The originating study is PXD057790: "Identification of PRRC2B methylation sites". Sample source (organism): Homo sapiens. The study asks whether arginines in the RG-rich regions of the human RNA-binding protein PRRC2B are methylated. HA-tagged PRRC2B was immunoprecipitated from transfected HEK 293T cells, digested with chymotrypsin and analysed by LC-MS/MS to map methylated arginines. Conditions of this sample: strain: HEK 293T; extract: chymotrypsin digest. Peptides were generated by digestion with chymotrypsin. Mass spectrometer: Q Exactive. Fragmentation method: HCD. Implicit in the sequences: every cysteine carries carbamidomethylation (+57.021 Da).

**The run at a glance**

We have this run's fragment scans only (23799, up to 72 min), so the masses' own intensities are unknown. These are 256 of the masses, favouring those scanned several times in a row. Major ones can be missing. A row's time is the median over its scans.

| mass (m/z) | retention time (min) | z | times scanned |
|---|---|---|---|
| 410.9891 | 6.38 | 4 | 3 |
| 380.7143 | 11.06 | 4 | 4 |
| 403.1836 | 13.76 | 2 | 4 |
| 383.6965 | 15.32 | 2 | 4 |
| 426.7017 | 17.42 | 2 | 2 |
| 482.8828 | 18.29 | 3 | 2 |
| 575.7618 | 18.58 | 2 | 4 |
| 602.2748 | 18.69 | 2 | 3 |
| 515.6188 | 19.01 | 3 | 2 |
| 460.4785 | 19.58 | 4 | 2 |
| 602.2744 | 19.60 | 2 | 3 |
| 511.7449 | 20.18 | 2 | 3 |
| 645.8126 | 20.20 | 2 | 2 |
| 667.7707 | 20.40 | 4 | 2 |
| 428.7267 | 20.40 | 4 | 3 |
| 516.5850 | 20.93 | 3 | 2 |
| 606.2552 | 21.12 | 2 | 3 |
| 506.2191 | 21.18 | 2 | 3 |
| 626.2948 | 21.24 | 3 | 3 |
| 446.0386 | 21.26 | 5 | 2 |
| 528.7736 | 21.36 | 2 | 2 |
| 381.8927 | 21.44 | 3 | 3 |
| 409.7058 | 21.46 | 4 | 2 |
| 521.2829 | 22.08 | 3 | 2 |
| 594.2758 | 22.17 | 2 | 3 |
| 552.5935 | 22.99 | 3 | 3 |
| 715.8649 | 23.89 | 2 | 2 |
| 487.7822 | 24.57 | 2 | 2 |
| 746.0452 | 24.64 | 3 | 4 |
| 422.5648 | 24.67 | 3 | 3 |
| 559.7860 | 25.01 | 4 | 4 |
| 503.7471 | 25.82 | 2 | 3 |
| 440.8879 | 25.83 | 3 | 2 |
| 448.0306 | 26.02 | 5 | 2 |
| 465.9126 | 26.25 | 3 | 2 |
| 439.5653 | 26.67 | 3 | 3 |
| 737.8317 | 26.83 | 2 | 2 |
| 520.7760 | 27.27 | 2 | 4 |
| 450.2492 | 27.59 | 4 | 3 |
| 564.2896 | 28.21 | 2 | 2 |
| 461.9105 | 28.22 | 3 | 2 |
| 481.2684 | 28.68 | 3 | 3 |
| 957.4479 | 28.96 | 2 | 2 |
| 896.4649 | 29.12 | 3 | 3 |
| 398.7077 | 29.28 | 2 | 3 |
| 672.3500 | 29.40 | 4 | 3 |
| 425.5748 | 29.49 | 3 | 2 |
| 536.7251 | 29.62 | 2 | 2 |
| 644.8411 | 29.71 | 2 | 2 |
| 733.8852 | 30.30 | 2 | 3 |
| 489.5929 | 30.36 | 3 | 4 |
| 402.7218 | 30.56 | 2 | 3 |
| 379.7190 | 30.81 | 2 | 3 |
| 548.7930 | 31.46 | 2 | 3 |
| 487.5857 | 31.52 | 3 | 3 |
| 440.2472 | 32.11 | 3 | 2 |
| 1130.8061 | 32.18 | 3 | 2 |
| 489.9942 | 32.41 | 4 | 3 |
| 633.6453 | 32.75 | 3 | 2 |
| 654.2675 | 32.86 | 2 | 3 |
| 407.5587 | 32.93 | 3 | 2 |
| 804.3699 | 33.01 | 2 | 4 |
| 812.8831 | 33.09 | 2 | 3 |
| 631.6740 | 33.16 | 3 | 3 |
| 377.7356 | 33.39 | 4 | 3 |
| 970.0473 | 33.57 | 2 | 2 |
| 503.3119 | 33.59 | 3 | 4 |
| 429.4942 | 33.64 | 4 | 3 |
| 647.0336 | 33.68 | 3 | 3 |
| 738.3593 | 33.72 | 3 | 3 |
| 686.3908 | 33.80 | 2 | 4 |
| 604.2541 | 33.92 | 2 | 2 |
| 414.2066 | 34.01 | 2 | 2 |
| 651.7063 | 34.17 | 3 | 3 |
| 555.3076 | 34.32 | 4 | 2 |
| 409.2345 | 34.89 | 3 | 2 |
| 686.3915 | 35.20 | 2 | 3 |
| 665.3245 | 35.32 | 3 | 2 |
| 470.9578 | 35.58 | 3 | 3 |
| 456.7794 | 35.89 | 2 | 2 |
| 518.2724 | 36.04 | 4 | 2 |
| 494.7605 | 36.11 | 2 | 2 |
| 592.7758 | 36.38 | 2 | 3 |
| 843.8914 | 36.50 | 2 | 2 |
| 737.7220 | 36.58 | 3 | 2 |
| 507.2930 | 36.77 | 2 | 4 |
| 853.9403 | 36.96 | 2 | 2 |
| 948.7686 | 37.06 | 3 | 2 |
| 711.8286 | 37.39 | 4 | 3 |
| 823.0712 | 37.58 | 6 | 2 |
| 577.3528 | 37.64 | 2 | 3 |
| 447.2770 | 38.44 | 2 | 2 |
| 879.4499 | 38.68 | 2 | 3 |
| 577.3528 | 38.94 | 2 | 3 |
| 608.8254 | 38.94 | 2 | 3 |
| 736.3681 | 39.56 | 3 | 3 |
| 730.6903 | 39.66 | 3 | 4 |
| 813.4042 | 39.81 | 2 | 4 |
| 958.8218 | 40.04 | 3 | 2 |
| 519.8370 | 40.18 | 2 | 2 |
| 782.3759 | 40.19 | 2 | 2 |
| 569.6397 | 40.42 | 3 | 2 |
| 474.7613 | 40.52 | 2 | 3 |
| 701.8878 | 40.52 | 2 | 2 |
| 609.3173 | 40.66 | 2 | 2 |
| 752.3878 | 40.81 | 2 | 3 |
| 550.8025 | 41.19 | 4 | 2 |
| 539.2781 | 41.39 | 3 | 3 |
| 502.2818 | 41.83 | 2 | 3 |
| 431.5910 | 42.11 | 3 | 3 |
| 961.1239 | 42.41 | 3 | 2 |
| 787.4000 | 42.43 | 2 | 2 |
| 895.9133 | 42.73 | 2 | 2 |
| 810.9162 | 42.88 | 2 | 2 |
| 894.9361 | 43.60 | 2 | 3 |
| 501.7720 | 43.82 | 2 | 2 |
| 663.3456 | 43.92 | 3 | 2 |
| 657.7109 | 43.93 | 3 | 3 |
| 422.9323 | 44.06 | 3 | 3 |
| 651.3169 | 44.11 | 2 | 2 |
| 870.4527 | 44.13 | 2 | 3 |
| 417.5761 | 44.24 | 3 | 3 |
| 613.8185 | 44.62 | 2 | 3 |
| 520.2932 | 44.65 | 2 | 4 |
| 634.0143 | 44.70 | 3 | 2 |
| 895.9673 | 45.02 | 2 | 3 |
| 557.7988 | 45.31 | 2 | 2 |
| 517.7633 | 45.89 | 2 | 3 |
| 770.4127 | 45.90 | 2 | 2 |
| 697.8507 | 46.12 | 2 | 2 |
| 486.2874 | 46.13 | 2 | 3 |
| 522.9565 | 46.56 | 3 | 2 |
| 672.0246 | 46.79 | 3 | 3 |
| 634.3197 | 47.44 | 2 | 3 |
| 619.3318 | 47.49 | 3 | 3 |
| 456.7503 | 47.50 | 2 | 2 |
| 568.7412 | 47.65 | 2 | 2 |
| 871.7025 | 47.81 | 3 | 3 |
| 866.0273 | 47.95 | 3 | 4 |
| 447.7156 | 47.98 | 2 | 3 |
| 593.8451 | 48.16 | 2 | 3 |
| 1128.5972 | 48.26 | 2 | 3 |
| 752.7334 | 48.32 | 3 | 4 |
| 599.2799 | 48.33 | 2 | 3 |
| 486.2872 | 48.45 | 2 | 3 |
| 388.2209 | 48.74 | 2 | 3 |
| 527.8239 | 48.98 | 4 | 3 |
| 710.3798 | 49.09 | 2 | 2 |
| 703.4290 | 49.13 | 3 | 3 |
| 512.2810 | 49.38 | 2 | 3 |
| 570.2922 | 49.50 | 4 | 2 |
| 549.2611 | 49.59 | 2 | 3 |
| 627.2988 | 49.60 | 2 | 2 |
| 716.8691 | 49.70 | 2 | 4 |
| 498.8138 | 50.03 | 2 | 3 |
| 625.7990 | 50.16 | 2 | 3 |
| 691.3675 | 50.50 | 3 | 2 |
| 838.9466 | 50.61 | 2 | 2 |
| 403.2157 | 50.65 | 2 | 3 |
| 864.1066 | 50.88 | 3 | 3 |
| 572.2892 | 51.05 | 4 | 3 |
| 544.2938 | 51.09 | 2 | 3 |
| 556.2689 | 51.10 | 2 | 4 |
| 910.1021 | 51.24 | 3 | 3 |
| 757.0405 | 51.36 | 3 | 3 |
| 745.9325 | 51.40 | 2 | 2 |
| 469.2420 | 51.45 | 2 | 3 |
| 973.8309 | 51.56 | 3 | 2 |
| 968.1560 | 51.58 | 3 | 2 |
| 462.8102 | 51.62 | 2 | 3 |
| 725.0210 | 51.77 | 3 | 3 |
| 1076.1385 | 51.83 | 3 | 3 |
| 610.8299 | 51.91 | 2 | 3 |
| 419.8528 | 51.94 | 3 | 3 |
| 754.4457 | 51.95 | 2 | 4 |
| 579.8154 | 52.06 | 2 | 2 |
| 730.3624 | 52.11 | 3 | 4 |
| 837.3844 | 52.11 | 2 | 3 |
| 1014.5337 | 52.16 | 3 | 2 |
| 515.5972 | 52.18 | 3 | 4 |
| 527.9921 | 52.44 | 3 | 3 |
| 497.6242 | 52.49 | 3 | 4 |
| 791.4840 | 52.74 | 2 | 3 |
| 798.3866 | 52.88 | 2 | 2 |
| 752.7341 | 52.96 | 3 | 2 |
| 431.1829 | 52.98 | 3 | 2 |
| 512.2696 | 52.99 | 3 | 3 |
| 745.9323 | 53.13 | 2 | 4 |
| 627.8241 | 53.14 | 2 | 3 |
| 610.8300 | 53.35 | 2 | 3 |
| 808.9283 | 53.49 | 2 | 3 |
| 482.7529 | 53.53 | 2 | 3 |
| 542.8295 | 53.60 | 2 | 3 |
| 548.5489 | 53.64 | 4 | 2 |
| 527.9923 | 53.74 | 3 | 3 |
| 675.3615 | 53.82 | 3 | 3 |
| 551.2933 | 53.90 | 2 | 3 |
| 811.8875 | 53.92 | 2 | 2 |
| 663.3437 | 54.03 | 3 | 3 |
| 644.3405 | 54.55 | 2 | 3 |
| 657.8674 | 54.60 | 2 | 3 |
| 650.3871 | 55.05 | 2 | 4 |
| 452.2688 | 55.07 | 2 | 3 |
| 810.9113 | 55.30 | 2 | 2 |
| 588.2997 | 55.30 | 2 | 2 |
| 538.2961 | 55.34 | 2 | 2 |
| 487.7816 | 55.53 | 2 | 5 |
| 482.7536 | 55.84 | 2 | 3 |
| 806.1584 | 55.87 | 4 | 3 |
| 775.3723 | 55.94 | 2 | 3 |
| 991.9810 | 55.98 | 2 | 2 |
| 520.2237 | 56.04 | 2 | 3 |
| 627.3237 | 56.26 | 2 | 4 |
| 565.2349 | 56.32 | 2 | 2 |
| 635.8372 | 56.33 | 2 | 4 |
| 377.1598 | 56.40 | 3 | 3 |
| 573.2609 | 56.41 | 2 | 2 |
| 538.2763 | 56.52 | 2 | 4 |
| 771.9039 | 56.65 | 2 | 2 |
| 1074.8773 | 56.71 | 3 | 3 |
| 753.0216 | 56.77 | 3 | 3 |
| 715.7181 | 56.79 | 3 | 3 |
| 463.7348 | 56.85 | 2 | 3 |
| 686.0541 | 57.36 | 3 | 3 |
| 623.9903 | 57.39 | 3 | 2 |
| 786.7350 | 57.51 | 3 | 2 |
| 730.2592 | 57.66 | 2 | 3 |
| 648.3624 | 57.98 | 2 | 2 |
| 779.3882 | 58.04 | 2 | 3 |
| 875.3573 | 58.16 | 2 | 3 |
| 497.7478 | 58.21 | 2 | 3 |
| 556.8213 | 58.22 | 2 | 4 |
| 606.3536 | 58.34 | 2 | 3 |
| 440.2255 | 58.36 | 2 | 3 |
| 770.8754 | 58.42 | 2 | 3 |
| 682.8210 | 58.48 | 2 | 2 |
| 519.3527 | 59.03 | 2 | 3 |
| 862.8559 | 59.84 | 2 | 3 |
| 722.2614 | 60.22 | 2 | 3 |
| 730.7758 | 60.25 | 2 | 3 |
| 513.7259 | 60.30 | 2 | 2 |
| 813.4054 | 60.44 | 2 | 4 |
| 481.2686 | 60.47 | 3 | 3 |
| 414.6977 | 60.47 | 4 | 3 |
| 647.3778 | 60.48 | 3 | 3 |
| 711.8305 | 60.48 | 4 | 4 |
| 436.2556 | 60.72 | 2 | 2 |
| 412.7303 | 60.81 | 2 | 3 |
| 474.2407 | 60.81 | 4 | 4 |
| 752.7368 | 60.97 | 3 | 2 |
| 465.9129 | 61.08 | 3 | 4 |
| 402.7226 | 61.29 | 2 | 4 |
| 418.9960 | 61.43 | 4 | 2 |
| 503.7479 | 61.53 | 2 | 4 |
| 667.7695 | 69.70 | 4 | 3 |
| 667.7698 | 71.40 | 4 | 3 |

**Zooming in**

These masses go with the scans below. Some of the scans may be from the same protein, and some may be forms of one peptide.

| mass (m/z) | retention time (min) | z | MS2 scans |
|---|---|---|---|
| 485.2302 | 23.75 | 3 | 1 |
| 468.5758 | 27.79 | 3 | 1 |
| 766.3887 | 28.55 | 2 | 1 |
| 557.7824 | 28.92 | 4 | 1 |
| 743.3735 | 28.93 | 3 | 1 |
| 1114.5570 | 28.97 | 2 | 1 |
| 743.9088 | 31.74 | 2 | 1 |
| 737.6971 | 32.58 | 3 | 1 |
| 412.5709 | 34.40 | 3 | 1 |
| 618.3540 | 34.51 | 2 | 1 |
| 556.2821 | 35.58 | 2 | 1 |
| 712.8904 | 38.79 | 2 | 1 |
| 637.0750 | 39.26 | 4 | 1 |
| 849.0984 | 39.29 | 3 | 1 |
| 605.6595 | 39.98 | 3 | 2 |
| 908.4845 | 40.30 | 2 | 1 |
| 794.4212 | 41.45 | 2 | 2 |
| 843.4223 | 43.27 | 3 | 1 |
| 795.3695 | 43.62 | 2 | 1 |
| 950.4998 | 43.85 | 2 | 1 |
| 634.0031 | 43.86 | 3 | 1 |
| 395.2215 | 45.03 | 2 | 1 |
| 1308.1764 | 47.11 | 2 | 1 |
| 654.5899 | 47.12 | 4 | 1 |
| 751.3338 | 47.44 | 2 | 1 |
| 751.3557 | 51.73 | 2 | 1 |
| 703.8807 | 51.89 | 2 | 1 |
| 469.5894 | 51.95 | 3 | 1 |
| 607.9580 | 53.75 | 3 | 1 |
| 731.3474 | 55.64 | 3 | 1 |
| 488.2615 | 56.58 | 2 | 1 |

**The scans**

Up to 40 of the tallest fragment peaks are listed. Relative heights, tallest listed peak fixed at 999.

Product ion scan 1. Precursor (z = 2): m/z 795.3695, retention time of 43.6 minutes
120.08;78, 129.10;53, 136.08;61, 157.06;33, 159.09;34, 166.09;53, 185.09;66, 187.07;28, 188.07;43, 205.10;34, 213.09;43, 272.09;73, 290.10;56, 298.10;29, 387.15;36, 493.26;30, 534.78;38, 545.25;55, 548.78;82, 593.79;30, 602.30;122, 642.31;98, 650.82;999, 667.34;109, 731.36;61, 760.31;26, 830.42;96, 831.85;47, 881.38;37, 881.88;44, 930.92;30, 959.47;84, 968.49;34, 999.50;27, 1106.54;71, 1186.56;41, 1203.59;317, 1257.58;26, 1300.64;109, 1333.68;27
Peptide call: SSDPPFEVRGANQW
P(correct): 99%
Labelled peaks:
- imm F, 120.08
- b(2)-H2O, 157.06
- imm W, 159.09
- int DP-CO, 185.09
- y(1), 205.10
- int DP, 213.09
- b(3)-H2O, 272.09
- b(3), 290.10
- b(4), 387.15
- y(10)-NH3++, 593.79
- y(10)++, 602.30
- y(11)-NH3++, 642.31
- y(11)++, 650.82
- y(6), 731.36
- b(7), 760.31
- y(7), 830.42
- y(8), 959.47
- y(9), 1106.54
- y(10)-NH3, 1186.56
- y(10), 1203.59
- b(12), 1257.58
- y(11), 1300.64

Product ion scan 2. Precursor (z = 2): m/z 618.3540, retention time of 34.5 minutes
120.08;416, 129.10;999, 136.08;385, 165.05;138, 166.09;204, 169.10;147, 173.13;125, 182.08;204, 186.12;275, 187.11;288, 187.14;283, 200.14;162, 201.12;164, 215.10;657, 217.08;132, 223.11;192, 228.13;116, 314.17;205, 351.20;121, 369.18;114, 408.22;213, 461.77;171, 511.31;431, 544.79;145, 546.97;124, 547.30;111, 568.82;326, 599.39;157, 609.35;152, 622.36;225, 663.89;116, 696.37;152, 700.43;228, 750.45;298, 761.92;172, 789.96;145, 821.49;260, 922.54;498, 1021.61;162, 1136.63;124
Peptide call: VDVTAKTIGKGF
P(correct): 99%
Labelled peaks:
- imm F, 120.08
- y(1), 166.09
- int VT-CO, 173.13
- int GK, 186.12
- a(2), 187.11
- int AK, 200.14
- int VT, 201.12
- b(2), 215.10
- y(2), 223.11
- b(3), 314.17
- y(3), 351.20
- y(4), 408.22
- y(9)++, 461.77
- y(10)++, 511.31
- y(11)++, 568.82
- precursor-H2O++, 609.35
- y(6), 622.36
- y(7), 750.45
- y(8), 821.49
- y(9), 922.54
- y(10), 1021.61
- y(11), 1136.63

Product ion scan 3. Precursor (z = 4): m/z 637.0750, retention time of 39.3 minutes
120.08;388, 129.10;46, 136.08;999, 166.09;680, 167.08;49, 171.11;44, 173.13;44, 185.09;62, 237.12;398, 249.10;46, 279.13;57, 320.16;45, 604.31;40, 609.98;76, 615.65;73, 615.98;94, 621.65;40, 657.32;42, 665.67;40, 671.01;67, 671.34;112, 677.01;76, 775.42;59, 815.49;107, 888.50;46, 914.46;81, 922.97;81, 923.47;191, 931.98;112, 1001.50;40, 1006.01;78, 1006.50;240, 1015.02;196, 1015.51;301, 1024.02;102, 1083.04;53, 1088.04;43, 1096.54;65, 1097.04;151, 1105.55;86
Peptide call: QHGKVEIIANDQGNRTTPSYVAF
P(correct): 60%
Labelled peaks:
- imm F, 120.08
- imm Y, 136.08
- y(1), 166.09
- int PS-H2O, 167.08
- int VA, 171.11
- int PS, 185.09
- y(2), 237.12
- b(2)-NH3, 249.10
- b(17)+++, 621.65
- b(7)-NH3, 775.42
- b(8)-NH3, 888.50
- b(17)-H2O++, 922.97
- b(17)-NH3++, 923.47
- b(17)++, 931.98
- b(19)-H2O++, 1015.02
- b(19)-NH3++, 1015.51
- b(19)++, 1024.02
- b(20)-H2O++, 1096.54
- b(20)-NH3++, 1097.04
- b(20)++, 1105.55

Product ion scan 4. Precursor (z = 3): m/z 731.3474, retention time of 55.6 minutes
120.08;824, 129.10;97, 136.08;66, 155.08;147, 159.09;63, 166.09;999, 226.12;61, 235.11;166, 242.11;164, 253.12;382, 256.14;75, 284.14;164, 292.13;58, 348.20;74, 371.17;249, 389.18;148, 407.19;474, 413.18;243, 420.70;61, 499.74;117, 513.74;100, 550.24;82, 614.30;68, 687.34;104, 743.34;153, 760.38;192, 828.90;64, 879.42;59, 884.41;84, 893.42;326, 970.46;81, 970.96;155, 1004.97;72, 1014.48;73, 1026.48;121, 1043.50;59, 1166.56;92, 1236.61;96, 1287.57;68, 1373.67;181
Peptide call: CPLKDEPWPIHPWEPGSF
P(correct): 99%
Labelled peaks:
- imm F, 120.08
- int PG, 155.08
- imm W, 159.09
- y(1), 166.09
- y(2)-H2O, 235.11
- int PGS, 242.11
- y(2), 253.12
- int PW-CO, 256.14
- int PW, 284.14
- y(3)-H2O, 292.13
- int PIH, 348.20
- b(3), 371.17
- y(4)-H2O, 389.18
- y(4), 407.19
- int EPW, 413.18
- b(7)++, 420.70
- b(8)++, 513.74
- int HPWE, 550.24
- b(5), 614.30
- b(11)++, 687.34
- b(6), 743.34
- int PIHPWE, 760.38
- b(13)++, 828.90
- b(14)-H2O++, 884.41
- b(14)++, 893.42
- b(16)++, 970.46
- b(16)++ M+1, 970.96
- b(17)-H2O++, 1004.97
- b(8), 1026.48
- y(10), 1166.56
- b(10), 1236.61
- b(11), 1373.67

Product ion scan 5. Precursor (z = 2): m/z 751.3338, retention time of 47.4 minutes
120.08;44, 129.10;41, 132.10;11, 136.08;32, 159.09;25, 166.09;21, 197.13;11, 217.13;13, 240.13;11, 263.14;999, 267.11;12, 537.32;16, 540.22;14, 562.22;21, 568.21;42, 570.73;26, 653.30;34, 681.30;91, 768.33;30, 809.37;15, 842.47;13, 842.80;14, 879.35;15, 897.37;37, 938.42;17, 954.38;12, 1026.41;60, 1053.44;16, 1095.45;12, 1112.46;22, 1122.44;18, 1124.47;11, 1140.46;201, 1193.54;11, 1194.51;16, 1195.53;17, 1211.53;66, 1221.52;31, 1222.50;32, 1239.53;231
Peptide call: WDEHLSEENVPF
P(correct): 99%
Labelled peaks:
- imm F, 120.08
- imm W, 159.09
- y(1), 166.09
- int VP, 197.13
- y(2), 263.14
- int EH, 267.11
- a(4), 540.22
- b(9)-NH3++, 562.22
- b(4), 568.21
- b(9)++, 570.73
- a(5), 653.30
- b(5), 681.30
- b(6), 768.33
- b(7), 897.37
- b(8), 1026.41
- a(9), 1112.46
- b(9)-H2O, 1122.44
- b(9), 1140.46
- a(10), 1211.53
- b(10)-H2O, 1221.52
- b(10)-NH3, 1222.50
- b(10), 1239.53

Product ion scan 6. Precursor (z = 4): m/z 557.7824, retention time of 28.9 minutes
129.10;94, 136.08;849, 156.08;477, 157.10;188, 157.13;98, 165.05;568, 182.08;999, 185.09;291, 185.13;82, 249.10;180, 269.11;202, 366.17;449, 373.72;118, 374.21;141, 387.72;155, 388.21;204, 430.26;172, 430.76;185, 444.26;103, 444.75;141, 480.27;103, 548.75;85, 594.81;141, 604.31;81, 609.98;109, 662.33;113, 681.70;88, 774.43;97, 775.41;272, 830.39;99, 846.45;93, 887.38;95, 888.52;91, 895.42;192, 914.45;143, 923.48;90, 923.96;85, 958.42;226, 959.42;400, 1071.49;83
Peptide call: QHGKVEIIANDQGNRTTPSY
P(correct): 60%
Labelled peaks:
- imm Y, 136.08
- int PS-CO, 157.10
- int IA-CO, 157.13
- y(1), 182.08
- int PS, 185.09
- int IA, 185.13
- b(2)-NH3, 249.10
- y(2), 269.11
- y(3), 366.17
- b(7)-H2O++, 387.72
- b(7)-NH3++, 388.21
- b(8)-H2O++, 444.26
- b(8)-NH3++, 444.75
- b(9)-NH3++, 480.27
- b(11)-NH3++, 594.81
- b(6)-NH3, 662.33
- b(7)-H2O, 774.43
- b(7)-NH3, 775.41
- y(8), 895.42
- b(17)-NH3++, 923.48

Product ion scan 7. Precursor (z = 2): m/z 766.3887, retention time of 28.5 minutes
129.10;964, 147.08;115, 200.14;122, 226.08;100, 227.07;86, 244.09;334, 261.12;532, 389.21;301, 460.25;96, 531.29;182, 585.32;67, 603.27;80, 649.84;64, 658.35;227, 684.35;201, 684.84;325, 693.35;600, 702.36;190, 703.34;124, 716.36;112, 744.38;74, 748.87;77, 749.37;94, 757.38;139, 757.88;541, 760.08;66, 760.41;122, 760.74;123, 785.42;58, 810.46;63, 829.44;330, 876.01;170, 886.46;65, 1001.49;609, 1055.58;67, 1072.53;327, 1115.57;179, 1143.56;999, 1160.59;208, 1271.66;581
Peptide call: TDTERLIGDAAKNQ
P(correct): 99%
Labelled peaks:
- y(1), 147.08
- int AK, 200.14
- y(2)-NH3, 244.09
- y(2), 261.12
- y(3), 389.21
- y(4), 460.25
- y(5), 531.29
- b(5), 603.27
- y(12)-NH3++, 649.84
- y(12)++, 658.35
- b(13)-H2O++, 684.35
- b(13)-NH3++, 684.84
- b(13)++, 693.35
- y(7), 703.34
- b(6), 716.36
- precursor-H2O++, 757.38
- precursor-NH3++, 757.88
- b(7), 829.44
- b(8), 886.46
- b(9), 1001.49
- b(10), 1072.53
- a(11), 1115.57
- b(11), 1143.56
- b(12), 1271.66

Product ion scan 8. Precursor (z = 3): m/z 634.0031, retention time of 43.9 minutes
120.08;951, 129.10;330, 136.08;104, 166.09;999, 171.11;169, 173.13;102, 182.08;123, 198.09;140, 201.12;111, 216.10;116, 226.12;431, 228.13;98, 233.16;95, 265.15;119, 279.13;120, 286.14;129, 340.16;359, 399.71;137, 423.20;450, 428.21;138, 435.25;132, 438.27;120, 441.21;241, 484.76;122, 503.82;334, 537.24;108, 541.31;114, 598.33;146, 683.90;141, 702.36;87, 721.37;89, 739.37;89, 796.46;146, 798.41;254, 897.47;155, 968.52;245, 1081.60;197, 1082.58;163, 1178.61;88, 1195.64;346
Peptide call: IGDAAKNQVALNPQNTVF
P(correct): 99%
Labelled peaks:
- imm F, 120.08
- y(1), 166.09
- b(2), 171.11
- int TV-CO, 173.13
- int NT-H2O, 198.09
- int TV, 201.12
- int NT, 216.10
- int PQ, 226.12
- int QV, 228.13
- y(2), 265.15
- b(3), 286.14
- int NPQ, 340.16
- b(8)++, 399.71
- b(5), 428.21
- int PQNT, 441.21
- b(10)++, 484.76
- b(11)++, 541.31
- b(12)++, 598.33
- b(14)-NH3++, 702.36
- b(8), 798.41
- b(9), 897.47
- b(10), 968.52
- b(11), 1081.60
- b(12)-NH3, 1178.61
- b(12), 1195.64

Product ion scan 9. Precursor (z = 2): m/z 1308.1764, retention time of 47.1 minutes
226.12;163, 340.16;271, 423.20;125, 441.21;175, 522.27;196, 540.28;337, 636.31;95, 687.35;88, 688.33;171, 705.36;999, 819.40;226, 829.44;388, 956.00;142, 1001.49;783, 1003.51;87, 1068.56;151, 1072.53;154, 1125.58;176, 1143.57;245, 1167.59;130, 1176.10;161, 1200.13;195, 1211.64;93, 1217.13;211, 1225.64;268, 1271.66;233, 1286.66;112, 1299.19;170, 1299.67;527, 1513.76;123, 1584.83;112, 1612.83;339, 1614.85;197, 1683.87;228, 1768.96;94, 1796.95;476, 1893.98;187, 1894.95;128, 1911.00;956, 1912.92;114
Against scan 8, this peptide measures about 715.35 Da heavier. Moved by the same mass: that scan's b(3) to 1001.49 (b(9) here), b(5) to 1143.57 (b(11) here), b(8) to 1513.76 (b(14) here), b(9) to 1612.83 (b(15) here), b(10) to 1683.87 (b(16) here).
Peptide call: TDTERLIGDAAKNQVALNPQNTVF
P(correct): 99%
Labelled peaks:
- int PQ, 226.12
- int NPQ, 340.16
- int PQNT, 441.21
- int PQNTV, 540.28
- y(6)-H2O, 687.35
- y(6)-NH3, 688.33
- y(6), 705.36
- y(7), 819.40
- b(7), 829.44
- b(18)++, 956.00
- b(9), 1001.49
- y(9), 1003.51
- b(20)++, 1068.56
- b(10), 1072.53
- b(21)++, 1125.58
- b(11), 1143.57
- b(22)-NH3++, 1167.59
- b(22)++, 1176.10
- y(22)++, 1200.13
- b(23)-NH3++, 1217.13
- b(23)++, 1225.64
- b(12), 1271.66
- precursor-NH3++, 1299.67
- b(14), 1513.76
- a(15), 1584.83
- b(15), 1612.83
- y(15), 1614.85
- b(16), 1683.87
- a(17), 1768.96
- b(17), 1796.95
- b(18)-NH3, 1893.98
- b(18), 1911.00

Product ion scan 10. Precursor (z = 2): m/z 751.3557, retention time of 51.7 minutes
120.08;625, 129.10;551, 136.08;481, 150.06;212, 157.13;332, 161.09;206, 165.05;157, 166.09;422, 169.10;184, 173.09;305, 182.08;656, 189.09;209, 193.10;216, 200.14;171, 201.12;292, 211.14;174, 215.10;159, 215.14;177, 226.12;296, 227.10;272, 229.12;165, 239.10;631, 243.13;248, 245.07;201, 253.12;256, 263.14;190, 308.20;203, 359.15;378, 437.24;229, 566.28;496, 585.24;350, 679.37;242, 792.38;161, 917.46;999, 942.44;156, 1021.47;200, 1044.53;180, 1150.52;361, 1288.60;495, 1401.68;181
Peptide call: ATADPEPPLEELGY
P(correct): 99%
Labelled peaks:
- imm Y, 136.08
- b(2), 173.09
- y(1), 182.08
- b(3)-H2O, 226.12
- y(2), 239.10
- int PPL, 308.20
- b(4), 359.15
- int EPPL, 437.24
- int PPLEE, 566.28
- int PPLEEL, 679.37
- y(8), 917.46
- b(10), 1021.47
- b(11), 1150.52

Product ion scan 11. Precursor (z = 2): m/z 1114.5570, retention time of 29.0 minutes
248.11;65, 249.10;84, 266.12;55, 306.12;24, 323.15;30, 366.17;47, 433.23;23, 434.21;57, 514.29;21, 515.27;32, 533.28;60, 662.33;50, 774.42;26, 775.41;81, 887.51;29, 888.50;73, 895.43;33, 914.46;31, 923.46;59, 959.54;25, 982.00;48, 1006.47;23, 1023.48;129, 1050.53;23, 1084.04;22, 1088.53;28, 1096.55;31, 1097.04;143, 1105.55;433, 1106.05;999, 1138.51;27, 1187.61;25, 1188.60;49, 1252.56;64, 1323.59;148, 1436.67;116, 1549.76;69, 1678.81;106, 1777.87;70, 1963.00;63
Peptide call: QHGKVEIIANDQGNRTTPSY
P(correct): 99%
Labelled peaks:
- b(2)-H2O, 248.11
- b(2)-NH3, 249.10
- b(2), 266.12
- b(3)-NH3, 306.12
- b(3), 323.15
- y(3), 366.17
- b(4)-H2O, 433.23
- b(4)-NH3, 434.21
- b(5)-NH3, 533.28
- b(6)-NH3, 662.33
- b(7)-H2O, 774.42
- b(7)-NH3, 775.41
- b(8)-H2O, 887.51
- b(8)-NH3, 888.50
- y(8), 895.43
- b(17)-NH3++, 923.46
- b(9)-NH3, 959.54
- y(18)++, 982.00
- y(9), 1023.48
- y(19)++, 1050.53
- precursor-H2O++, 1105.55
- precursor-NH3++, 1106.05
- y(10), 1138.51
- b(11)-H2O, 1187.61
- b(11)-NH3, 1188.60
- y(11), 1252.56
- y(12), 1323.59
- y(13), 1436.67
- y(14), 1549.76
- y(15), 1678.81
- y(16), 1777.87
- y(18), 1963.00

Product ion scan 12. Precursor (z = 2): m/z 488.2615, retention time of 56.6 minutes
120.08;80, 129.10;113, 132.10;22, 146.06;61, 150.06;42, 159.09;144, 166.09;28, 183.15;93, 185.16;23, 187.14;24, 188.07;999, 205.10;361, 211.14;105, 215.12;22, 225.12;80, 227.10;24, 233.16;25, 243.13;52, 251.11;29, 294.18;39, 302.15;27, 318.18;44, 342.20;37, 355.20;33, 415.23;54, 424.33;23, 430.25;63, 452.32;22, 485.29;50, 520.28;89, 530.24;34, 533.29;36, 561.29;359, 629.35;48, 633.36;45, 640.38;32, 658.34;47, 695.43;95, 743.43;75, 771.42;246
Peptide call: KLGMMPLW
P(correct): 99%
Labelled peaks:
- imm W, 159.09
- y(1), 205.10
- int LGM, 302.15
- y(2), 318.18
- y(3), 415.23
- b(4), 430.25
- a(5), 533.29
- b(5), 561.29
- b(6), 658.34
- a(7), 743.43
- b(7), 771.42

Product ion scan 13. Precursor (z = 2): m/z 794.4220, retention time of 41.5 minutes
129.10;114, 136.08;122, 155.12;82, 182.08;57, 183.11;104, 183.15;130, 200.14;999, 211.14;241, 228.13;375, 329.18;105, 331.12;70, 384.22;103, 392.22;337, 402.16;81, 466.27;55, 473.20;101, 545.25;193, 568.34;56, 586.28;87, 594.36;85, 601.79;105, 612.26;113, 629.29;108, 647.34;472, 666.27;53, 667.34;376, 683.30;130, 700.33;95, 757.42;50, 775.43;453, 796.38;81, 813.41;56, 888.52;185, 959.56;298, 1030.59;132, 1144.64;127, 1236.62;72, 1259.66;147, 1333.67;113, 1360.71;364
Peptide call: NITDNAAIKPGTPLY
P(correct): 99%
Labelled peaks:
- imm Y, 136.08
- y(1), 182.08
- int PL-CO, 183.15
- a(2), 200.14
- int PL, 211.14
- b(2), 228.13
- b(3), 329.18
- int TDN, 331.12
- int KPGT, 384.22
- y(3), 392.22
- int TDNA, 402.16
- int PGTPL, 466.27
- b(6)-NH3, 612.26
- b(6), 629.29
- y(6), 647.34
- b(7)-NH3, 683.30
- b(7), 700.33
- y(7)-H2O, 757.42
- y(7), 775.43
- b(8)-NH3, 796.38
- b(8), 813.41
- y(8), 888.52
- y(9), 959.56
- y(10), 1030.59
- y(11), 1144.64
- y(12), 1259.66
- y(13), 1360.71

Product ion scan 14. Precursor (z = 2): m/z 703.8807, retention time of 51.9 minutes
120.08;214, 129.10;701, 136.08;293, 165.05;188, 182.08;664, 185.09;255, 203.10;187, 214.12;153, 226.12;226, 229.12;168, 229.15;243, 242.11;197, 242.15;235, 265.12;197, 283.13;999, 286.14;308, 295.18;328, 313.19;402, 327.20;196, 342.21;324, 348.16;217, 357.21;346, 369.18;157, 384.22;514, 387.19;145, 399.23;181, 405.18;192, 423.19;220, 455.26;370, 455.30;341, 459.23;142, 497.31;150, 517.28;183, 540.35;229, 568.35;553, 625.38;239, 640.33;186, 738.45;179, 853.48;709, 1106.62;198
Peptide call: [Acetyl]-AKAAAIGIDLGTTY
P(correct): 99%
Labelled peaks:
- imm Y, 136.08
- y(1), 182.08
- int TT-H2O, 185.09
- int TT, 203.10
- int AAA, 214.12
- int ID, 229.12
- b(2), 242.15
- y(2)-H2O, 265.12
- y(2), 283.13
- int GID, 286.14
- b(3)-H2O, 295.18
- b(3), 313.19
- int AAAI, 327.20
- int KAAA, 342.21
- b(4), 384.22
- int DLGT, 387.19
- int IGID, 399.23
- y(4)-H2O, 423.19
- b(5), 455.26
- a(6), 540.35
- b(6), 568.35
- b(8), 738.45
- b(9), 853.48
- b(12)-H2O, 1106.62

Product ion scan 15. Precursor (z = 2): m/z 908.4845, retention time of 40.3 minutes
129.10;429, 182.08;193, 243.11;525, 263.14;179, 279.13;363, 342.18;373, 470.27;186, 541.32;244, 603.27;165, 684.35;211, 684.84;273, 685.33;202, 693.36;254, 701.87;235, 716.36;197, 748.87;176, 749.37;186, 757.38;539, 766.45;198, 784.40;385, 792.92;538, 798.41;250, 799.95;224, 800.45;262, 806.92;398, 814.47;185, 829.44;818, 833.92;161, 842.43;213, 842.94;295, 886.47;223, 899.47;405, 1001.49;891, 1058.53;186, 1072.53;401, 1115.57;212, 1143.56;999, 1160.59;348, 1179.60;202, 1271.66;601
Peptide call: TDTERLIGDAAKNQVAL with an M+1 precursor
P(correct): 99%
Labelled peaks:
- int NQ, 243.11
- int NQV, 342.18
- int KNQV, 470.27
- b(5), 603.27
- b(13)-H2O++, 684.35
- b(13)-NH3++, 684.84
- b(13)++, 693.36
- b(6), 716.36
- b(14)-NH3++, 748.87
- b(14)-NH3++ M+1, 749.37
- b(14)++, 757.38
- b(15)-NH3++, 798.41
- y(15)++, 799.95
- y(15)++ M+1, 800.45
- b(15)++, 806.92
- y(8), 814.47
- b(7), 829.44
- b(16)-NH3++, 833.92
- b(16)++, 842.43
- b(16)++ M+1, 842.94
- b(8), 886.47
- precursor-NH3++, 899.47
- b(9), 1001.49
- b(10), 1072.53
- a(11), 1115.57
- b(11), 1143.56
- b(12), 1271.66

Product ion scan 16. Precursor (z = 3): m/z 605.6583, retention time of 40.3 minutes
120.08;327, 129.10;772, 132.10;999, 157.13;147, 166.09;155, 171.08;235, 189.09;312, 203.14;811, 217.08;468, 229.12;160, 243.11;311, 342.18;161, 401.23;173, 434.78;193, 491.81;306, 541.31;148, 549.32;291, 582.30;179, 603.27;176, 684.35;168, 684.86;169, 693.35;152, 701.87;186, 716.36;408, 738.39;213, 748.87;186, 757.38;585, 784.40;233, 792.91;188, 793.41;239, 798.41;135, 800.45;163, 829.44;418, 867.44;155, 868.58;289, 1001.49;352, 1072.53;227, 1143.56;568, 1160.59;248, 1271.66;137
Relative to scan 7, this peptide measures about 283.19 Da heavier. Shared peaks include scan 7's b(5), b(6), b(7), b(9), b(10), b(11), b(12) and b(13)++.
Peptide call: TDTERLIGDAAKNQVAL
P(correct): 99%
Labelled peaks:
- y(1), 132.10
- a(2), 189.09
- y(2), 203.14
- b(2), 217.08
- int NQ, 243.11
- int NQV, 342.18
- b(5), 603.27
- b(13)-H2O++, 684.35
- b(13)++, 693.35
- b(6), 716.36
- b(14)-NH3++, 748.87
- b(14)++, 757.38
- b(15)-NH3++, 798.41
- b(7), 829.44
- b(9), 1001.49
- b(10), 1072.53
- b(11), 1143.56
- b(12), 1271.66

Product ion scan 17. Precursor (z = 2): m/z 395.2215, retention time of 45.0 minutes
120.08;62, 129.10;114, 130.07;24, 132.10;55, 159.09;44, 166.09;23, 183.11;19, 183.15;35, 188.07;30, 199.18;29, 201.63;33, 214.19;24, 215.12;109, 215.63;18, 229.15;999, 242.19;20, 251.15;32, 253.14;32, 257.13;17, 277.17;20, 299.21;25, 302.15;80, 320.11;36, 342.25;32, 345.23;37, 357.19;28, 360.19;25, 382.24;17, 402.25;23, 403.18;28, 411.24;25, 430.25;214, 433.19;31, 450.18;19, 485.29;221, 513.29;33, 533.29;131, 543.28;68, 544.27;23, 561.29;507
Relative to scan 12, the neutral mass is about 186.08 Da lighter. Recurring here: scan 12's b(4) and b(5). Shifted by that mass: scan 12's y(2) to 132.10 (y(1) here), y(3) to 229.15 (y(2) here).
Peptide call: KLGMMPL
P(correct): 99%
Labelled peaks:
- y(1), 132.10
- a(2), 214.19
- b(4)++, 215.63
- y(2), 229.15
- b(2), 242.19
- b(3), 299.21
- int LGM, 302.15
- int GMM, 320.11
- y(3), 360.19
- a(4), 402.25
- b(4), 430.25
- int LGMM, 433.19
- a(5), 533.29
- b(5)-H2O, 543.28
- b(5), 561.29

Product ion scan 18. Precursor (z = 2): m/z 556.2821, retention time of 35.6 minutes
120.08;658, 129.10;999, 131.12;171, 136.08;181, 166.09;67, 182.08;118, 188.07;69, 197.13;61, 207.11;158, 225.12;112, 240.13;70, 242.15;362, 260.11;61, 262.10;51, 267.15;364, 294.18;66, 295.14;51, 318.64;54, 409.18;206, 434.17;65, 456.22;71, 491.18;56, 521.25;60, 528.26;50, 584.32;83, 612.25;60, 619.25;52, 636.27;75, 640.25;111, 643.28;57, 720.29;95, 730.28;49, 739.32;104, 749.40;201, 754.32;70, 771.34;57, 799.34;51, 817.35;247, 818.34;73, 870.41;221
Peptide call: LQVQDCHVL
P(correct): 99%
Labelled peaks:
- b(2)-NH3, 225.12
- b(2), 242.15
- y(4), 528.26
- y(5), 643.28
- y(6)-NH3, 754.32
- y(6), 771.34
- y(7), 870.41

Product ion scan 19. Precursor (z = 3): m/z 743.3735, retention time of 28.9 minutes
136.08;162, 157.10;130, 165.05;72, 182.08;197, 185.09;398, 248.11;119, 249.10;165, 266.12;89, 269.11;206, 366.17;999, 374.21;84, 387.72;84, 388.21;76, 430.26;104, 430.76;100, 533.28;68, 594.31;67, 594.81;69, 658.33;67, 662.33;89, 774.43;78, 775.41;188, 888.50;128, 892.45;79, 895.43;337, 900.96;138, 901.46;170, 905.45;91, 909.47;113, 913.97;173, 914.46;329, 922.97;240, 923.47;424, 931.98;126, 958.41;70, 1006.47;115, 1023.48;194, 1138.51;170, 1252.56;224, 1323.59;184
The same neutral mass as scan 11, at another charge and at about the same time. Shared peaks include scan 11's b(2), y(3), y(8), y(9), y(10), y(11) and y(12).
Peptide call: QHGKVEIIANDQGNRTTPSY
P(correct): 90%
Labelled peaks:
- imm Y, 136.08
- int PS-CO, 157.10
- y(1), 182.08
- int PS, 185.09
- b(2)-H2O, 248.11
- b(2)-NH3, 249.10
- b(2), 266.12
- y(2), 269.11
- y(3), 366.17
- b(7)-H2O++, 387.72
- b(7)-NH3++, 388.21
- b(5)-NH3, 533.28
- b(11)-H2O++, 594.31
- b(11)-NH3++, 594.81
- b(6)-NH3, 662.33
- b(7)-H2O, 774.43
- b(7)-NH3, 775.41
- y(8), 895.43
- b(17)-H2O++, 922.97
- b(17)-NH3++, 923.47
- b(17)++, 931.98
- y(9), 1023.48
- y(10), 1138.51
- y(11), 1252.56
- y(12), 1323.59

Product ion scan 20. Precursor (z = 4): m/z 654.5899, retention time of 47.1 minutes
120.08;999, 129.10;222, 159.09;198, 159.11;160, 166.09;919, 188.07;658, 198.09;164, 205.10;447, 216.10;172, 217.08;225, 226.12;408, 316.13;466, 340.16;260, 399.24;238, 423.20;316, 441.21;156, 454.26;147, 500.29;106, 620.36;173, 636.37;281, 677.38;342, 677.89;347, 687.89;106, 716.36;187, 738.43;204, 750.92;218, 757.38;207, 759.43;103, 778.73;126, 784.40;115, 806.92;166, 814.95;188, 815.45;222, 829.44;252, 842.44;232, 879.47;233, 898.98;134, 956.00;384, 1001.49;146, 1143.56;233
Same neutral mass as scan 9, at another charge and at about the same time. Recurring here: that scan's b(7), b(9), b(11) and b(18)++.
Peptide call: TDTERLIGDAAKNQVALNPQNTVF
P(correct): 99%
Labelled peaks:
- imm F, 120.08
- y(1), 166.09
- b(2), 217.08
- int NPQ, 340.16
- int ERL, 399.24
- int PQNT, 441.21
- int TERL, 500.29
- b(6), 716.36
- b(14)++, 757.38
- b(22)+++, 784.40
- b(15)++, 806.92
- b(7), 829.44
- b(16)++, 842.44
- b(17)++, 898.98
- b(18)++, 956.00
- b(9), 1001.49
- b(11), 1143.56

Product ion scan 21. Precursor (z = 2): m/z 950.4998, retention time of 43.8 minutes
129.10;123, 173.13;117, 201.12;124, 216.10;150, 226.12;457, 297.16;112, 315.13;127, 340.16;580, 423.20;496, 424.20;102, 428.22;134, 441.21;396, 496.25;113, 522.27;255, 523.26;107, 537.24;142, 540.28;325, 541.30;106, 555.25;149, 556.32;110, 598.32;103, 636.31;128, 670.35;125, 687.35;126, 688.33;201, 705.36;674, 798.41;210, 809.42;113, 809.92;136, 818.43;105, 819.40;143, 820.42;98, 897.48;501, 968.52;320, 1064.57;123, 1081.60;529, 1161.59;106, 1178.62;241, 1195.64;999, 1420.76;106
The same neutral mass as scan 8, at another charge and at about the same time. Shared peaks include that scan's b(5), b(8), b(9), b(10), b(11), b(11)++, b(12) and b(12)++.
Peptide call: IGDAAKNQVALNPQNTVF
P(correct): 99%
Labelled peaks:
- int TV-CO, 173.13
- int TV, 201.12
- int NT, 216.10
- int PQ, 226.12
- int GDAA, 315.13
- int NPQ, 340.16
- b(5), 428.22
- int PQNT, 441.21
- int PQNTV, 540.28
- b(11)++, 541.30
- b(12)++, 598.32
- b(7), 670.35
- y(6)-H2O, 687.35
- y(6)-NH3, 688.33
- y(6), 705.36
- b(8), 798.41
- b(16)-H2O++, 809.42
- b(16)-NH3++, 809.92
- b(16)++, 818.43
- y(7), 819.40
- b(9), 897.48
- b(10), 968.52
- b(11)-NH3, 1064.57
- b(11), 1081.60
- b(12)-NH3, 1178.62
- b(12), 1195.64
- b(14), 1420.76

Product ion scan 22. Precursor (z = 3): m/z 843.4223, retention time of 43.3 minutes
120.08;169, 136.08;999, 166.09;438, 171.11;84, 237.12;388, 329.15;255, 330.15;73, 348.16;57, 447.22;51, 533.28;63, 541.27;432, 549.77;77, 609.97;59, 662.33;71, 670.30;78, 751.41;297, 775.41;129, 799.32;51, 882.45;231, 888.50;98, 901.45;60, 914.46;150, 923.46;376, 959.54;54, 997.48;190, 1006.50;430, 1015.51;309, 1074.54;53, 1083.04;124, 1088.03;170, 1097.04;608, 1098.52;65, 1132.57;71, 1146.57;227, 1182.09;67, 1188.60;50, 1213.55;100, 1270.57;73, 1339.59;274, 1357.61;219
Peptide call: [Gln->pyro-Glu]-QHGKVEIIANDQGNRTTPSYVAF
P(correct): 99%
Labelled peaks:
- imm F, 120.08
- imm Y, 136.08
- y(1), 166.09
- int VA, 171.11
- y(2), 237.12
- int PSY-H2O, 330.15
- int PSY, 348.16
- int PSYV, 447.22
- b(5), 533.28
- b(6), 662.33
- b(7), 775.41
- b(8), 888.50
- b(17)-H2O++, 914.46
- b(17)++, 923.46
- b(9), 959.54
- b(19)-H2O++, 1006.50
- b(19)++, 1015.51
- b(20)-H2O++, 1088.03
- b(20)++, 1097.04
- b(21)++, 1146.57
- b(22)++, 1182.09
- b(11), 1188.60

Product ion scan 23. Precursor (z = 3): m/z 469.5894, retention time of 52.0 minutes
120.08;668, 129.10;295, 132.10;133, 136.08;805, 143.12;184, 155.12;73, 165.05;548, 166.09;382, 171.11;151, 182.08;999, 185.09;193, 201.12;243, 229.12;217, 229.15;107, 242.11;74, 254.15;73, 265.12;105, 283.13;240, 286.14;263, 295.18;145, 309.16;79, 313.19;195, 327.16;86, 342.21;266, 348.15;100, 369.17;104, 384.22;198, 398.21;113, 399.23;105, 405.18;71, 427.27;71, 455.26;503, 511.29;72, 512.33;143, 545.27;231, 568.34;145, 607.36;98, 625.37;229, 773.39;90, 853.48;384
Same neutral mass as scan 14, at another charge and at about the same time. Recurring here: scan 14's b(3), b(4), b(5), b(6), b(9), y(1) and y(2).
Peptide call: [Acetyl]-AKAAAIGIDLGTTY
P(correct): 99%
Labelled peaks:
- imm Y, 136.08
- int IG-CO, 143.12
- int IG, 171.11
- y(1), 182.08
- int ID-CO, 201.12
- int ID, 229.12
- y(2)-H2O, 265.12
- y(2), 283.13
- int GID, 286.14
- b(3)-H2O, 295.18
- b(3), 313.19
- int KAAA, 342.21
- b(4), 384.22
- int IGID, 399.23
- a(5), 427.27
- b(5), 455.26
- b(6), 568.34
- b(7)-H2O, 607.36
- b(7), 625.37
- b(9), 853.48

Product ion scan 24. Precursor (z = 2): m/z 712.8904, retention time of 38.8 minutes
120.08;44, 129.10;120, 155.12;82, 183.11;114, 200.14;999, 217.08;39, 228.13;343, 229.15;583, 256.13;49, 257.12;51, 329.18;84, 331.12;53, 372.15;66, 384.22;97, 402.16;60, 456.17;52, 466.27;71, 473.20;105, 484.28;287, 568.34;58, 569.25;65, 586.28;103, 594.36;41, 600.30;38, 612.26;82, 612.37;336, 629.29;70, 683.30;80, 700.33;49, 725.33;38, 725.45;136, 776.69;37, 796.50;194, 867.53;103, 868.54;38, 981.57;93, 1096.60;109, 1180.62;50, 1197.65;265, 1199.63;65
Against scan 13, the neutral mass is about 163.06 Da lighter. The peaks in common include scan 13's b(2), b(3), b(6) and b(7). Moved by the same mass: that scan's y(3) to 229.15 (y(2) here), y(6) to 484.28 (y(5) here), y(7) to 612.37 (y(6) here), y(9) to 796.50 (y(8) here), y(10) to 867.53 (y(9) here).
Peptide call: NITDNAAIKPGTPL
P(correct): 99%
Labelled peaks:
- a(2), 200.14
- int TD, 217.08
- b(2), 228.13
- y(2), 229.15
- int PGT, 256.13
- int NAA, 257.12
- b(3), 329.18
- int TDN, 331.12
- int DNAA, 372.15
- int KPGT, 384.22
- int TDNA, 402.16
- y(5)-H2O, 466.27
- y(5), 484.28
- y(6)-H2O, 594.36
- b(6)-NH3, 612.26
- y(6), 612.37
- b(6), 629.29
- b(7)-NH3, 683.30
- b(7), 700.33
- y(8), 796.50
- y(9), 867.53
- y(10), 981.57
- y(11), 1096.60
- y(12)-NH3, 1180.62
- y(12), 1197.65

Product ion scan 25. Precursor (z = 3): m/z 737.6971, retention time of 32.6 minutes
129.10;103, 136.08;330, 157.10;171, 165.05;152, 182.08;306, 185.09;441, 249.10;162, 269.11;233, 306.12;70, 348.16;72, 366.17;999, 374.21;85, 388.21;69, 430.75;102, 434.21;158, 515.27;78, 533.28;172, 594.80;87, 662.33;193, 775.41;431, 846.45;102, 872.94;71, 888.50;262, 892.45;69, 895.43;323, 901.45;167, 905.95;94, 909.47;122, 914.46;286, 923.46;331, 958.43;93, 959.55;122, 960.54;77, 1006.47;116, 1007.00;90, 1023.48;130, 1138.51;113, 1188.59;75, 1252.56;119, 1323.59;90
Relative to scan 19, the neutral mass is about 17.03 Da lighter. Recurring here: scan 19's y(1), y(2), y(3), y(8), y(9), y(10), y(11) and y(12). Moved by the same mass, divided by the ion's charge: that scan's b(2) to 249.10, b(17)++ to 923.46.
Peptide call: [Gln->pyro-Glu]-QHGKVEIIANDQGNRTTPSY
P(correct): 99%
Labelled peaks:
- imm Y, 136.08
- int PS-CO, 157.10
- y(1), 182.08
- int PS, 185.09
- b(2), 249.10
- y(2), 269.11
- b(3), 306.12
- y(3)-H2O, 348.16
- y(3), 366.17
- b(7)++, 388.21
- b(4), 434.21
- b(5)-H2O, 515.27
- b(5), 533.28
- b(11)++, 594.80
- b(6), 662.33
- b(7), 775.41
- b(16)++, 872.94
- b(8), 888.50
- y(8), 895.43
- b(17)-H2O++, 914.46
- b(17)++, 923.46
- y(9), 1023.48
- y(10), 1138.51
- b(11), 1188.59
- y(11), 1252.56
- y(12), 1323.59

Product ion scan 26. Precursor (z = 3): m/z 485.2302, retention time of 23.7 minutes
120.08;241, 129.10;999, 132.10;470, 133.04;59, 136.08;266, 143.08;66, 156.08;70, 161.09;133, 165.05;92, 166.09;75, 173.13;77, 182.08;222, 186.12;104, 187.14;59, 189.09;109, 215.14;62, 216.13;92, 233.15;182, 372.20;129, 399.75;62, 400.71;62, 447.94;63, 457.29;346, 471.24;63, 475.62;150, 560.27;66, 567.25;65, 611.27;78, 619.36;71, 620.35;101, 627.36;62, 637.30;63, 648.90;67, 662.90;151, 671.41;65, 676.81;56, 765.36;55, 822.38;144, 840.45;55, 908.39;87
Peptide call: TSKENCNGKMATL
P(correct): 99%
Labelled peaks:
- y(1), 132.10
- imm C(cam), 133.04
- a(2), 161.09
- b(2), 189.09
- y(2)-H2O, 215.14
- y(2), 233.15
- b(5), 560.27
- b(11)++, 611.27
- y(6), 620.35
- y(12)++, 676.81

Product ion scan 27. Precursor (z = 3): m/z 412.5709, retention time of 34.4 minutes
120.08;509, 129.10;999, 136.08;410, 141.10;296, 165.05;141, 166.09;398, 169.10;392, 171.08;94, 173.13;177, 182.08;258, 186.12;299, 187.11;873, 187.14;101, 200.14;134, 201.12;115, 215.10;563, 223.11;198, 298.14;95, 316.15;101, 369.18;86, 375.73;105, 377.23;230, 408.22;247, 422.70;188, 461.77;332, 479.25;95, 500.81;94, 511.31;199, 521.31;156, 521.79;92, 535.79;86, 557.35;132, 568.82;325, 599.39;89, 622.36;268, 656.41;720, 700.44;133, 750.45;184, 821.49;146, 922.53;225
The same neutral mass as scan 2, in a different charge state and at about the same time. Recurring here: scan 2's y(4), y(6), y(7), y(8), y(9), y(9)++, y(10)++ and y(11)++.
Peptide call: VDVTAKTIGKGF
P(correct): 99%
Labelled peaks:
- imm F, 120.08
- y(1), 166.09
- int VT-CO, 173.13
- int GK, 186.12
- a(2), 187.11
- int AK, 200.14
- int VT, 201.12
- b(2), 215.10
- y(2), 223.11
- int DVT-H2O, 298.14
- int DVT, 316.15
- y(7)++, 375.73
- y(4), 408.22
- y(9)++, 461.77
- y(10)++, 511.31
- y(5), 521.31
- y(11)++, 568.82
- y(6), 622.36
- y(7), 750.45
- y(8), 821.49
- y(9), 922.53

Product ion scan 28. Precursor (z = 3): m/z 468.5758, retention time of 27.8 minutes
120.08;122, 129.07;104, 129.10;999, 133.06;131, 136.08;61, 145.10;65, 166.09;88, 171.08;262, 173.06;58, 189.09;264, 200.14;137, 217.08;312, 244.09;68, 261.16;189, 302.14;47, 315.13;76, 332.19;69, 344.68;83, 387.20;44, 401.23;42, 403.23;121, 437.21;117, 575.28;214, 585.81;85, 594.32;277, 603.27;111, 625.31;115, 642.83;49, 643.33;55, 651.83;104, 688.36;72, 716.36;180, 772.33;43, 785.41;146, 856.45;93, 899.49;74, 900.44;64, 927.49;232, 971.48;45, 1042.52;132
Relative to scan 7, the neutral mass is about 128.06 Da lighter. Shared peaks include scan 7's b(5) and b(6). Shifted by that mass: scan 7's y(2) to 133.06 (y(1) here), y(3) to 261.16 (y(2) here), y(4) to 332.19 (y(3) here), y(5) to 403.23 (y(4) here), y(7) to 575.28 (y(6) here).
Peptide call: TDTERLIGDAAKN
P(correct): 99%
Labelled peaks:
- y(1), 133.06
- int GD, 173.06
- a(2), 189.09
- int AK, 200.14
- b(2), 217.08
- int GDA, 244.09
- y(2), 261.16
- b(5)++, 302.14
- int GDAA, 315.13
- y(3), 332.19
- y(7)++, 344.68
- int TER, 387.20
- y(8)++, 401.23
- y(4), 403.23
- y(6), 575.28
- y(11)-NH3++, 585.81
- y(11)++, 594.32
- b(5), 603.27
- y(12)-H2O++, 642.83
- y(12)-NH3++, 643.33
- y(12)++, 651.83
- y(7), 688.36
- b(6), 716.36

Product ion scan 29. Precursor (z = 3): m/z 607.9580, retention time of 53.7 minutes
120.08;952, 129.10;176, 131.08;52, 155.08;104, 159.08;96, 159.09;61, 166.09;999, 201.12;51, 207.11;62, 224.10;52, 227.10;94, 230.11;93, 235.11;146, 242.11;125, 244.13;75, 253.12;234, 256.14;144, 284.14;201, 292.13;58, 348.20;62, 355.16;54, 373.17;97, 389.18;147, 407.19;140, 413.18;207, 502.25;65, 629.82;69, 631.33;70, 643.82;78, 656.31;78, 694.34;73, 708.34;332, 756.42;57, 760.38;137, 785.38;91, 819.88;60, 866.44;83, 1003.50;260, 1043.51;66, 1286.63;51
Relative to scan 4, the neutral mass is about 370.17 Da lighter. The peaks in common include scan 4's y(1), y(2) and y(4). Shifted by that mass: that scan's b(5) to 244.13 (b(2) here), b(6) to 373.17 (b(3) here), b(8) to 656.31 (b(5) here), b(10) to 866.44 (b(7) here), b(11) to 1003.50 (b(8) here).
Peptide call: KDEPWPIHPWEPGSF
P(correct): 99%
Labelled peaks:
- imm F, 120.08
- int PG, 155.08
- imm W, 159.09
- y(1), 166.09
- int PGS-H2O, 224.10
- b(2)-NH3, 227.10
- y(2)-H2O, 235.11
- int PGS, 242.11
- b(2), 244.13
- y(2), 253.12
- int PW-CO, 256.14
- int PW, 284.14
- y(3)-H2O, 292.13
- int PIH, 348.20
- b(3)-H2O, 355.16
- b(3), 373.17
- y(4)-H2O, 389.18
- y(4), 407.19
- int EPW, 413.18
- b(8)++, 502.25
- int PWPIH, 631.33
- b(10)++, 643.82
- b(5), 656.31
- b(11)++, 708.34
- int PIHPWE, 760.38
- b(13)++, 785.38
- b(14)-H2O++, 819.88
- b(7), 866.44
- b(8), 1003.50
- b(10), 1286.63

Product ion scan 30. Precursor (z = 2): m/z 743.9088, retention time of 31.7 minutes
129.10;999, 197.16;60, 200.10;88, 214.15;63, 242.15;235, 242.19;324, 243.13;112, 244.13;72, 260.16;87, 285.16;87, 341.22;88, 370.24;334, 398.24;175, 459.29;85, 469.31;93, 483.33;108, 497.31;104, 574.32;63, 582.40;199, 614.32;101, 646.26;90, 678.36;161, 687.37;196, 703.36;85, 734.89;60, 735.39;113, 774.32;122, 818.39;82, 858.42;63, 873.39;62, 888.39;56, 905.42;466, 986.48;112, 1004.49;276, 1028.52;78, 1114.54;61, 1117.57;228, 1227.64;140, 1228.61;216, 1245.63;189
Peptide call: IKQLVSDEDKAQL
P(correct): 99%
Labelled peaks:
- int AQ, 200.10
- y(2)-H2O, 242.15
- b(2), 242.19
- y(2)-NH3, 243.13
- int DK, 244.13
- y(2), 260.16
- int QLV, 341.22
- b(3), 370.24
- y(4), 459.29
- int KQLV, 469.31
- b(4), 483.33
- y(5), 574.32
- b(5), 582.40
- y(11)-H2O++, 614.32
- b(12)++, 678.36
- y(12)++, 687.37
- y(6), 703.36
- precursor-NH3++, 735.39
- y(7), 818.39
- y(8)-NH3, 888.39
- y(8), 905.42
- y(9)-H2O, 986.48
- y(9), 1004.49
- b(9), 1028.52
- y(10), 1117.57
- y(11)-NH3, 1228.61
- y(11), 1245.63

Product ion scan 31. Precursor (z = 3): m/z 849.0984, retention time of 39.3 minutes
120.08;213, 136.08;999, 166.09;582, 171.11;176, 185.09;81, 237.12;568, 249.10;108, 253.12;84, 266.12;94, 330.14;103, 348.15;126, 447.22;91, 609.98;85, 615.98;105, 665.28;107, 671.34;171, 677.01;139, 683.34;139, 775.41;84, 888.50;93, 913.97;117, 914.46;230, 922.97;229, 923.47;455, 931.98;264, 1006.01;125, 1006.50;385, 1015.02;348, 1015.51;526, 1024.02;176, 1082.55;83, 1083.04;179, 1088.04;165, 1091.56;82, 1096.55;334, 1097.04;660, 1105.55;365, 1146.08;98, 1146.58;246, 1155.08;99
Relative to scan 22, the neutral mass is about 17.03 Da heavier. The peaks in common include scan 22's y(1) and y(2). Moved by the same mass, divided by the ion's charge: that scan's b(17)++ to 931.98, b(19)++ to 1024.02, b(20)++ to 1105.55, b(21)++ to 1155.08.
Peptide call: QHGKVEIIANDQGNRTTPSYVAF
P(correct): 90%
Labelled peaks:
- imm F, 120.08
- imm Y, 136.08
- y(1), 166.09
- int VA, 171.11
- int PS, 185.09
- y(2), 237.12
- b(2)-NH3, 249.10
- b(2), 266.12
- int PSY-H2O, 330.14
- int PSY, 348.15
- int PSYV, 447.22
- y(6), 683.34
- b(7)-NH3, 775.41
- b(8)-NH3, 888.50
- b(17)-H2O++, 922.97
- b(17)-NH3++, 923.47
- b(17)++, 931.98
- b(19)-H2O++, 1015.02
- b(19)-NH3++, 1015.51
- b(19)++, 1024.02
- b(20)-H2O++, 1096.55
- b(20)-NH3++, 1097.04
- b(20)++, 1105.55
- b(21)-H2O++, 1146.08
- b(21)-NH3++, 1146.58
- b(21)++, 1155.08

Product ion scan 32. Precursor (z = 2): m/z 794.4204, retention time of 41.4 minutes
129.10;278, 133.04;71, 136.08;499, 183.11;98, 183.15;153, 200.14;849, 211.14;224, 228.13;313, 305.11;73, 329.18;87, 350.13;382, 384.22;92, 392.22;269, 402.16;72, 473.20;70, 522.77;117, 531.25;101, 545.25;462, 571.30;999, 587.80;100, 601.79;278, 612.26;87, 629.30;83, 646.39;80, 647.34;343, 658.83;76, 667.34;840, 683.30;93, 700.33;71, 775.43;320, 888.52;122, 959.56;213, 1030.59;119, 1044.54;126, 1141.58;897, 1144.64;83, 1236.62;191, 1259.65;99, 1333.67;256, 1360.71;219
The same precursor as scan 13 and at about the same time. Recurring here: that scan's y(6), y(7), y(8), y(9), y(10), y(11), y(12) and y(13).
Peptide call: NITDNAAIKPGTPLY
P(correct): 99%
Labelled peaks:
- imm Y, 136.08
- a(2), 200.14
- b(2), 228.13
- b(3), 329.18
- int KPGT, 384.22
- y(3), 392.22
- int TDNA, 402.16
- b(6)-NH3, 612.26
- y(6), 647.34
- b(7)-NH3, 683.30
- b(7), 700.33
- y(7), 775.43
- y(8), 888.52
- y(9), 959.56
- y(10), 1030.59
- y(11), 1144.64
- y(12), 1259.65
- y(13), 1360.71

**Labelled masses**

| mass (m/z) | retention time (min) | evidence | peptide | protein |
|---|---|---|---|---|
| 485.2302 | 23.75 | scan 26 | TSKENCNGKMATL | MRPL3 |
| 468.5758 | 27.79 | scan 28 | TDTERLIGDAAKN | HSPA1A (or a close relative) |
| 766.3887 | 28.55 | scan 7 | TDTERLIGDAAKNQ | HSPA1A (or a close relative) |
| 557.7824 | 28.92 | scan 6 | QHGKVEIIANDQGNRTTPSY (uncertain) | HSPA1A (or a close relative), if the peptide is right |
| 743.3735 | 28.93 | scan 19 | QHGKVEIIANDQGNRTTPSY | HSPA1A (or a close relative) |
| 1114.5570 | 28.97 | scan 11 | QHGKVEIIANDQGNRTTPSY | HSPA1A (or a close relative) |
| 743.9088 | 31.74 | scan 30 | IKQLVSDEDKAQL | MRPL3 |
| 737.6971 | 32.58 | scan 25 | [Gln->pyro-Glu]-QHGKVEIIANDQGNRTTPSY | HSPA1A (or a close relative) |
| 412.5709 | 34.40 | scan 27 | VDVTAKTIGKGF | MRPL3 |
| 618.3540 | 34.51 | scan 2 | VDVTAKTIGKGF | MRPL3 |
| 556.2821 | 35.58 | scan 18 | LQVQDCHVL | MRPL3 |
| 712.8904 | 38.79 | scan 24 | NITDNAAIKPGTPL | MRPL3 |
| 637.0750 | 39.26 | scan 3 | QHGKVEIIANDQGNRTTPSYVAF (uncertain) | HSPA1A (or a close relative), if the peptide is right |
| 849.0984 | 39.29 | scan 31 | QHGKVEIIANDQGNRTTPSYVAF | HSPA1A (or a close relative) |
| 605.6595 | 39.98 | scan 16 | TDTERLIGDAAKNQVAL | HSPA1A |
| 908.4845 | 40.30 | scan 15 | TDTERLIGDAAKNQVAL with an M+1 precursor | HSPA1A |
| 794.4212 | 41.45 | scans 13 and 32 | NITDNAAIKPGTPLY | MRPL3 |
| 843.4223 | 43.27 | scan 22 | [Gln->pyro-Glu]-QHGKVEIIANDQGNRTTPSYVAF | HSPA1A (or a close relative) |
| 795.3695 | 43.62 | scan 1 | SSDPPFEVRGANQW | PDHA1 |
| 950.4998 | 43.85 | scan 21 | IGDAAKNQVALNPQNTVF | HSPA1A |
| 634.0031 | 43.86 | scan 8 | IGDAAKNQVALNPQNTVF | HSPA1A |
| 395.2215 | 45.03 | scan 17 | KLGMMPL | MRPL3 |
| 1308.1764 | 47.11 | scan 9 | TDTERLIGDAAKNQVALNPQNTVF | HSPA1A |
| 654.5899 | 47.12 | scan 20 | TDTERLIGDAAKNQVALNPQNTVF | HSPA1A |
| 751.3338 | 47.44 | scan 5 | WDEHLSEENVPF | MRPL3 |
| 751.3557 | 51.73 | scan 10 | ATADPEPPLEELGY | PDHA1 |
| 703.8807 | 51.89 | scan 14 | [Acetyl]-AKAAAIGIDLGTTY | HSPA1A |
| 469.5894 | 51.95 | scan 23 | [Acetyl]-AKAAAIGIDLGTTY | HSPA1A |
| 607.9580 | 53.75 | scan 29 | KDEPWPIHPWEPGSF | MRPL3 |
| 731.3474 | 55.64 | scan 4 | CPLKDEPWPIHPWEPGSF | MRPL3 |
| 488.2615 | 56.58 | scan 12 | KLGMMPLW | MRPL3 |

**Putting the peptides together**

- Scans 1 and 10: 2 peptides of Pyruvate dehydrogenase E1 component subunit alpha, somatic form, mitochondrial (PDHA1, P08559). These scans cover residues 353-366 and 370-383 of its 390 residues.
- Scans 2, 4, 5, 12, 13, 17, 18, 24, 26, 27, 29, 30 and 32: 11 peptides of Large ribosomal subunit protein uL3m (MRPL3, P09001). These scans cover residues 49-73, 78-95, 103-110, 122-130, 133-145, 180-194 and 204-215 of its 348 residues.
- Scans 7, 8, 9, 11, 14, 15, 16, 19, 20, 21, 22, 23, 25, 28 and 31: 8 peptides of Heat shock 70 kDa protein 1A (HSPA1A, P0DMV8). These scans cover residues 2-15 and 22-68 of its 641 residues. 4 of the peptides could also come from a close relative. Scans 3 and 6 may belong here too.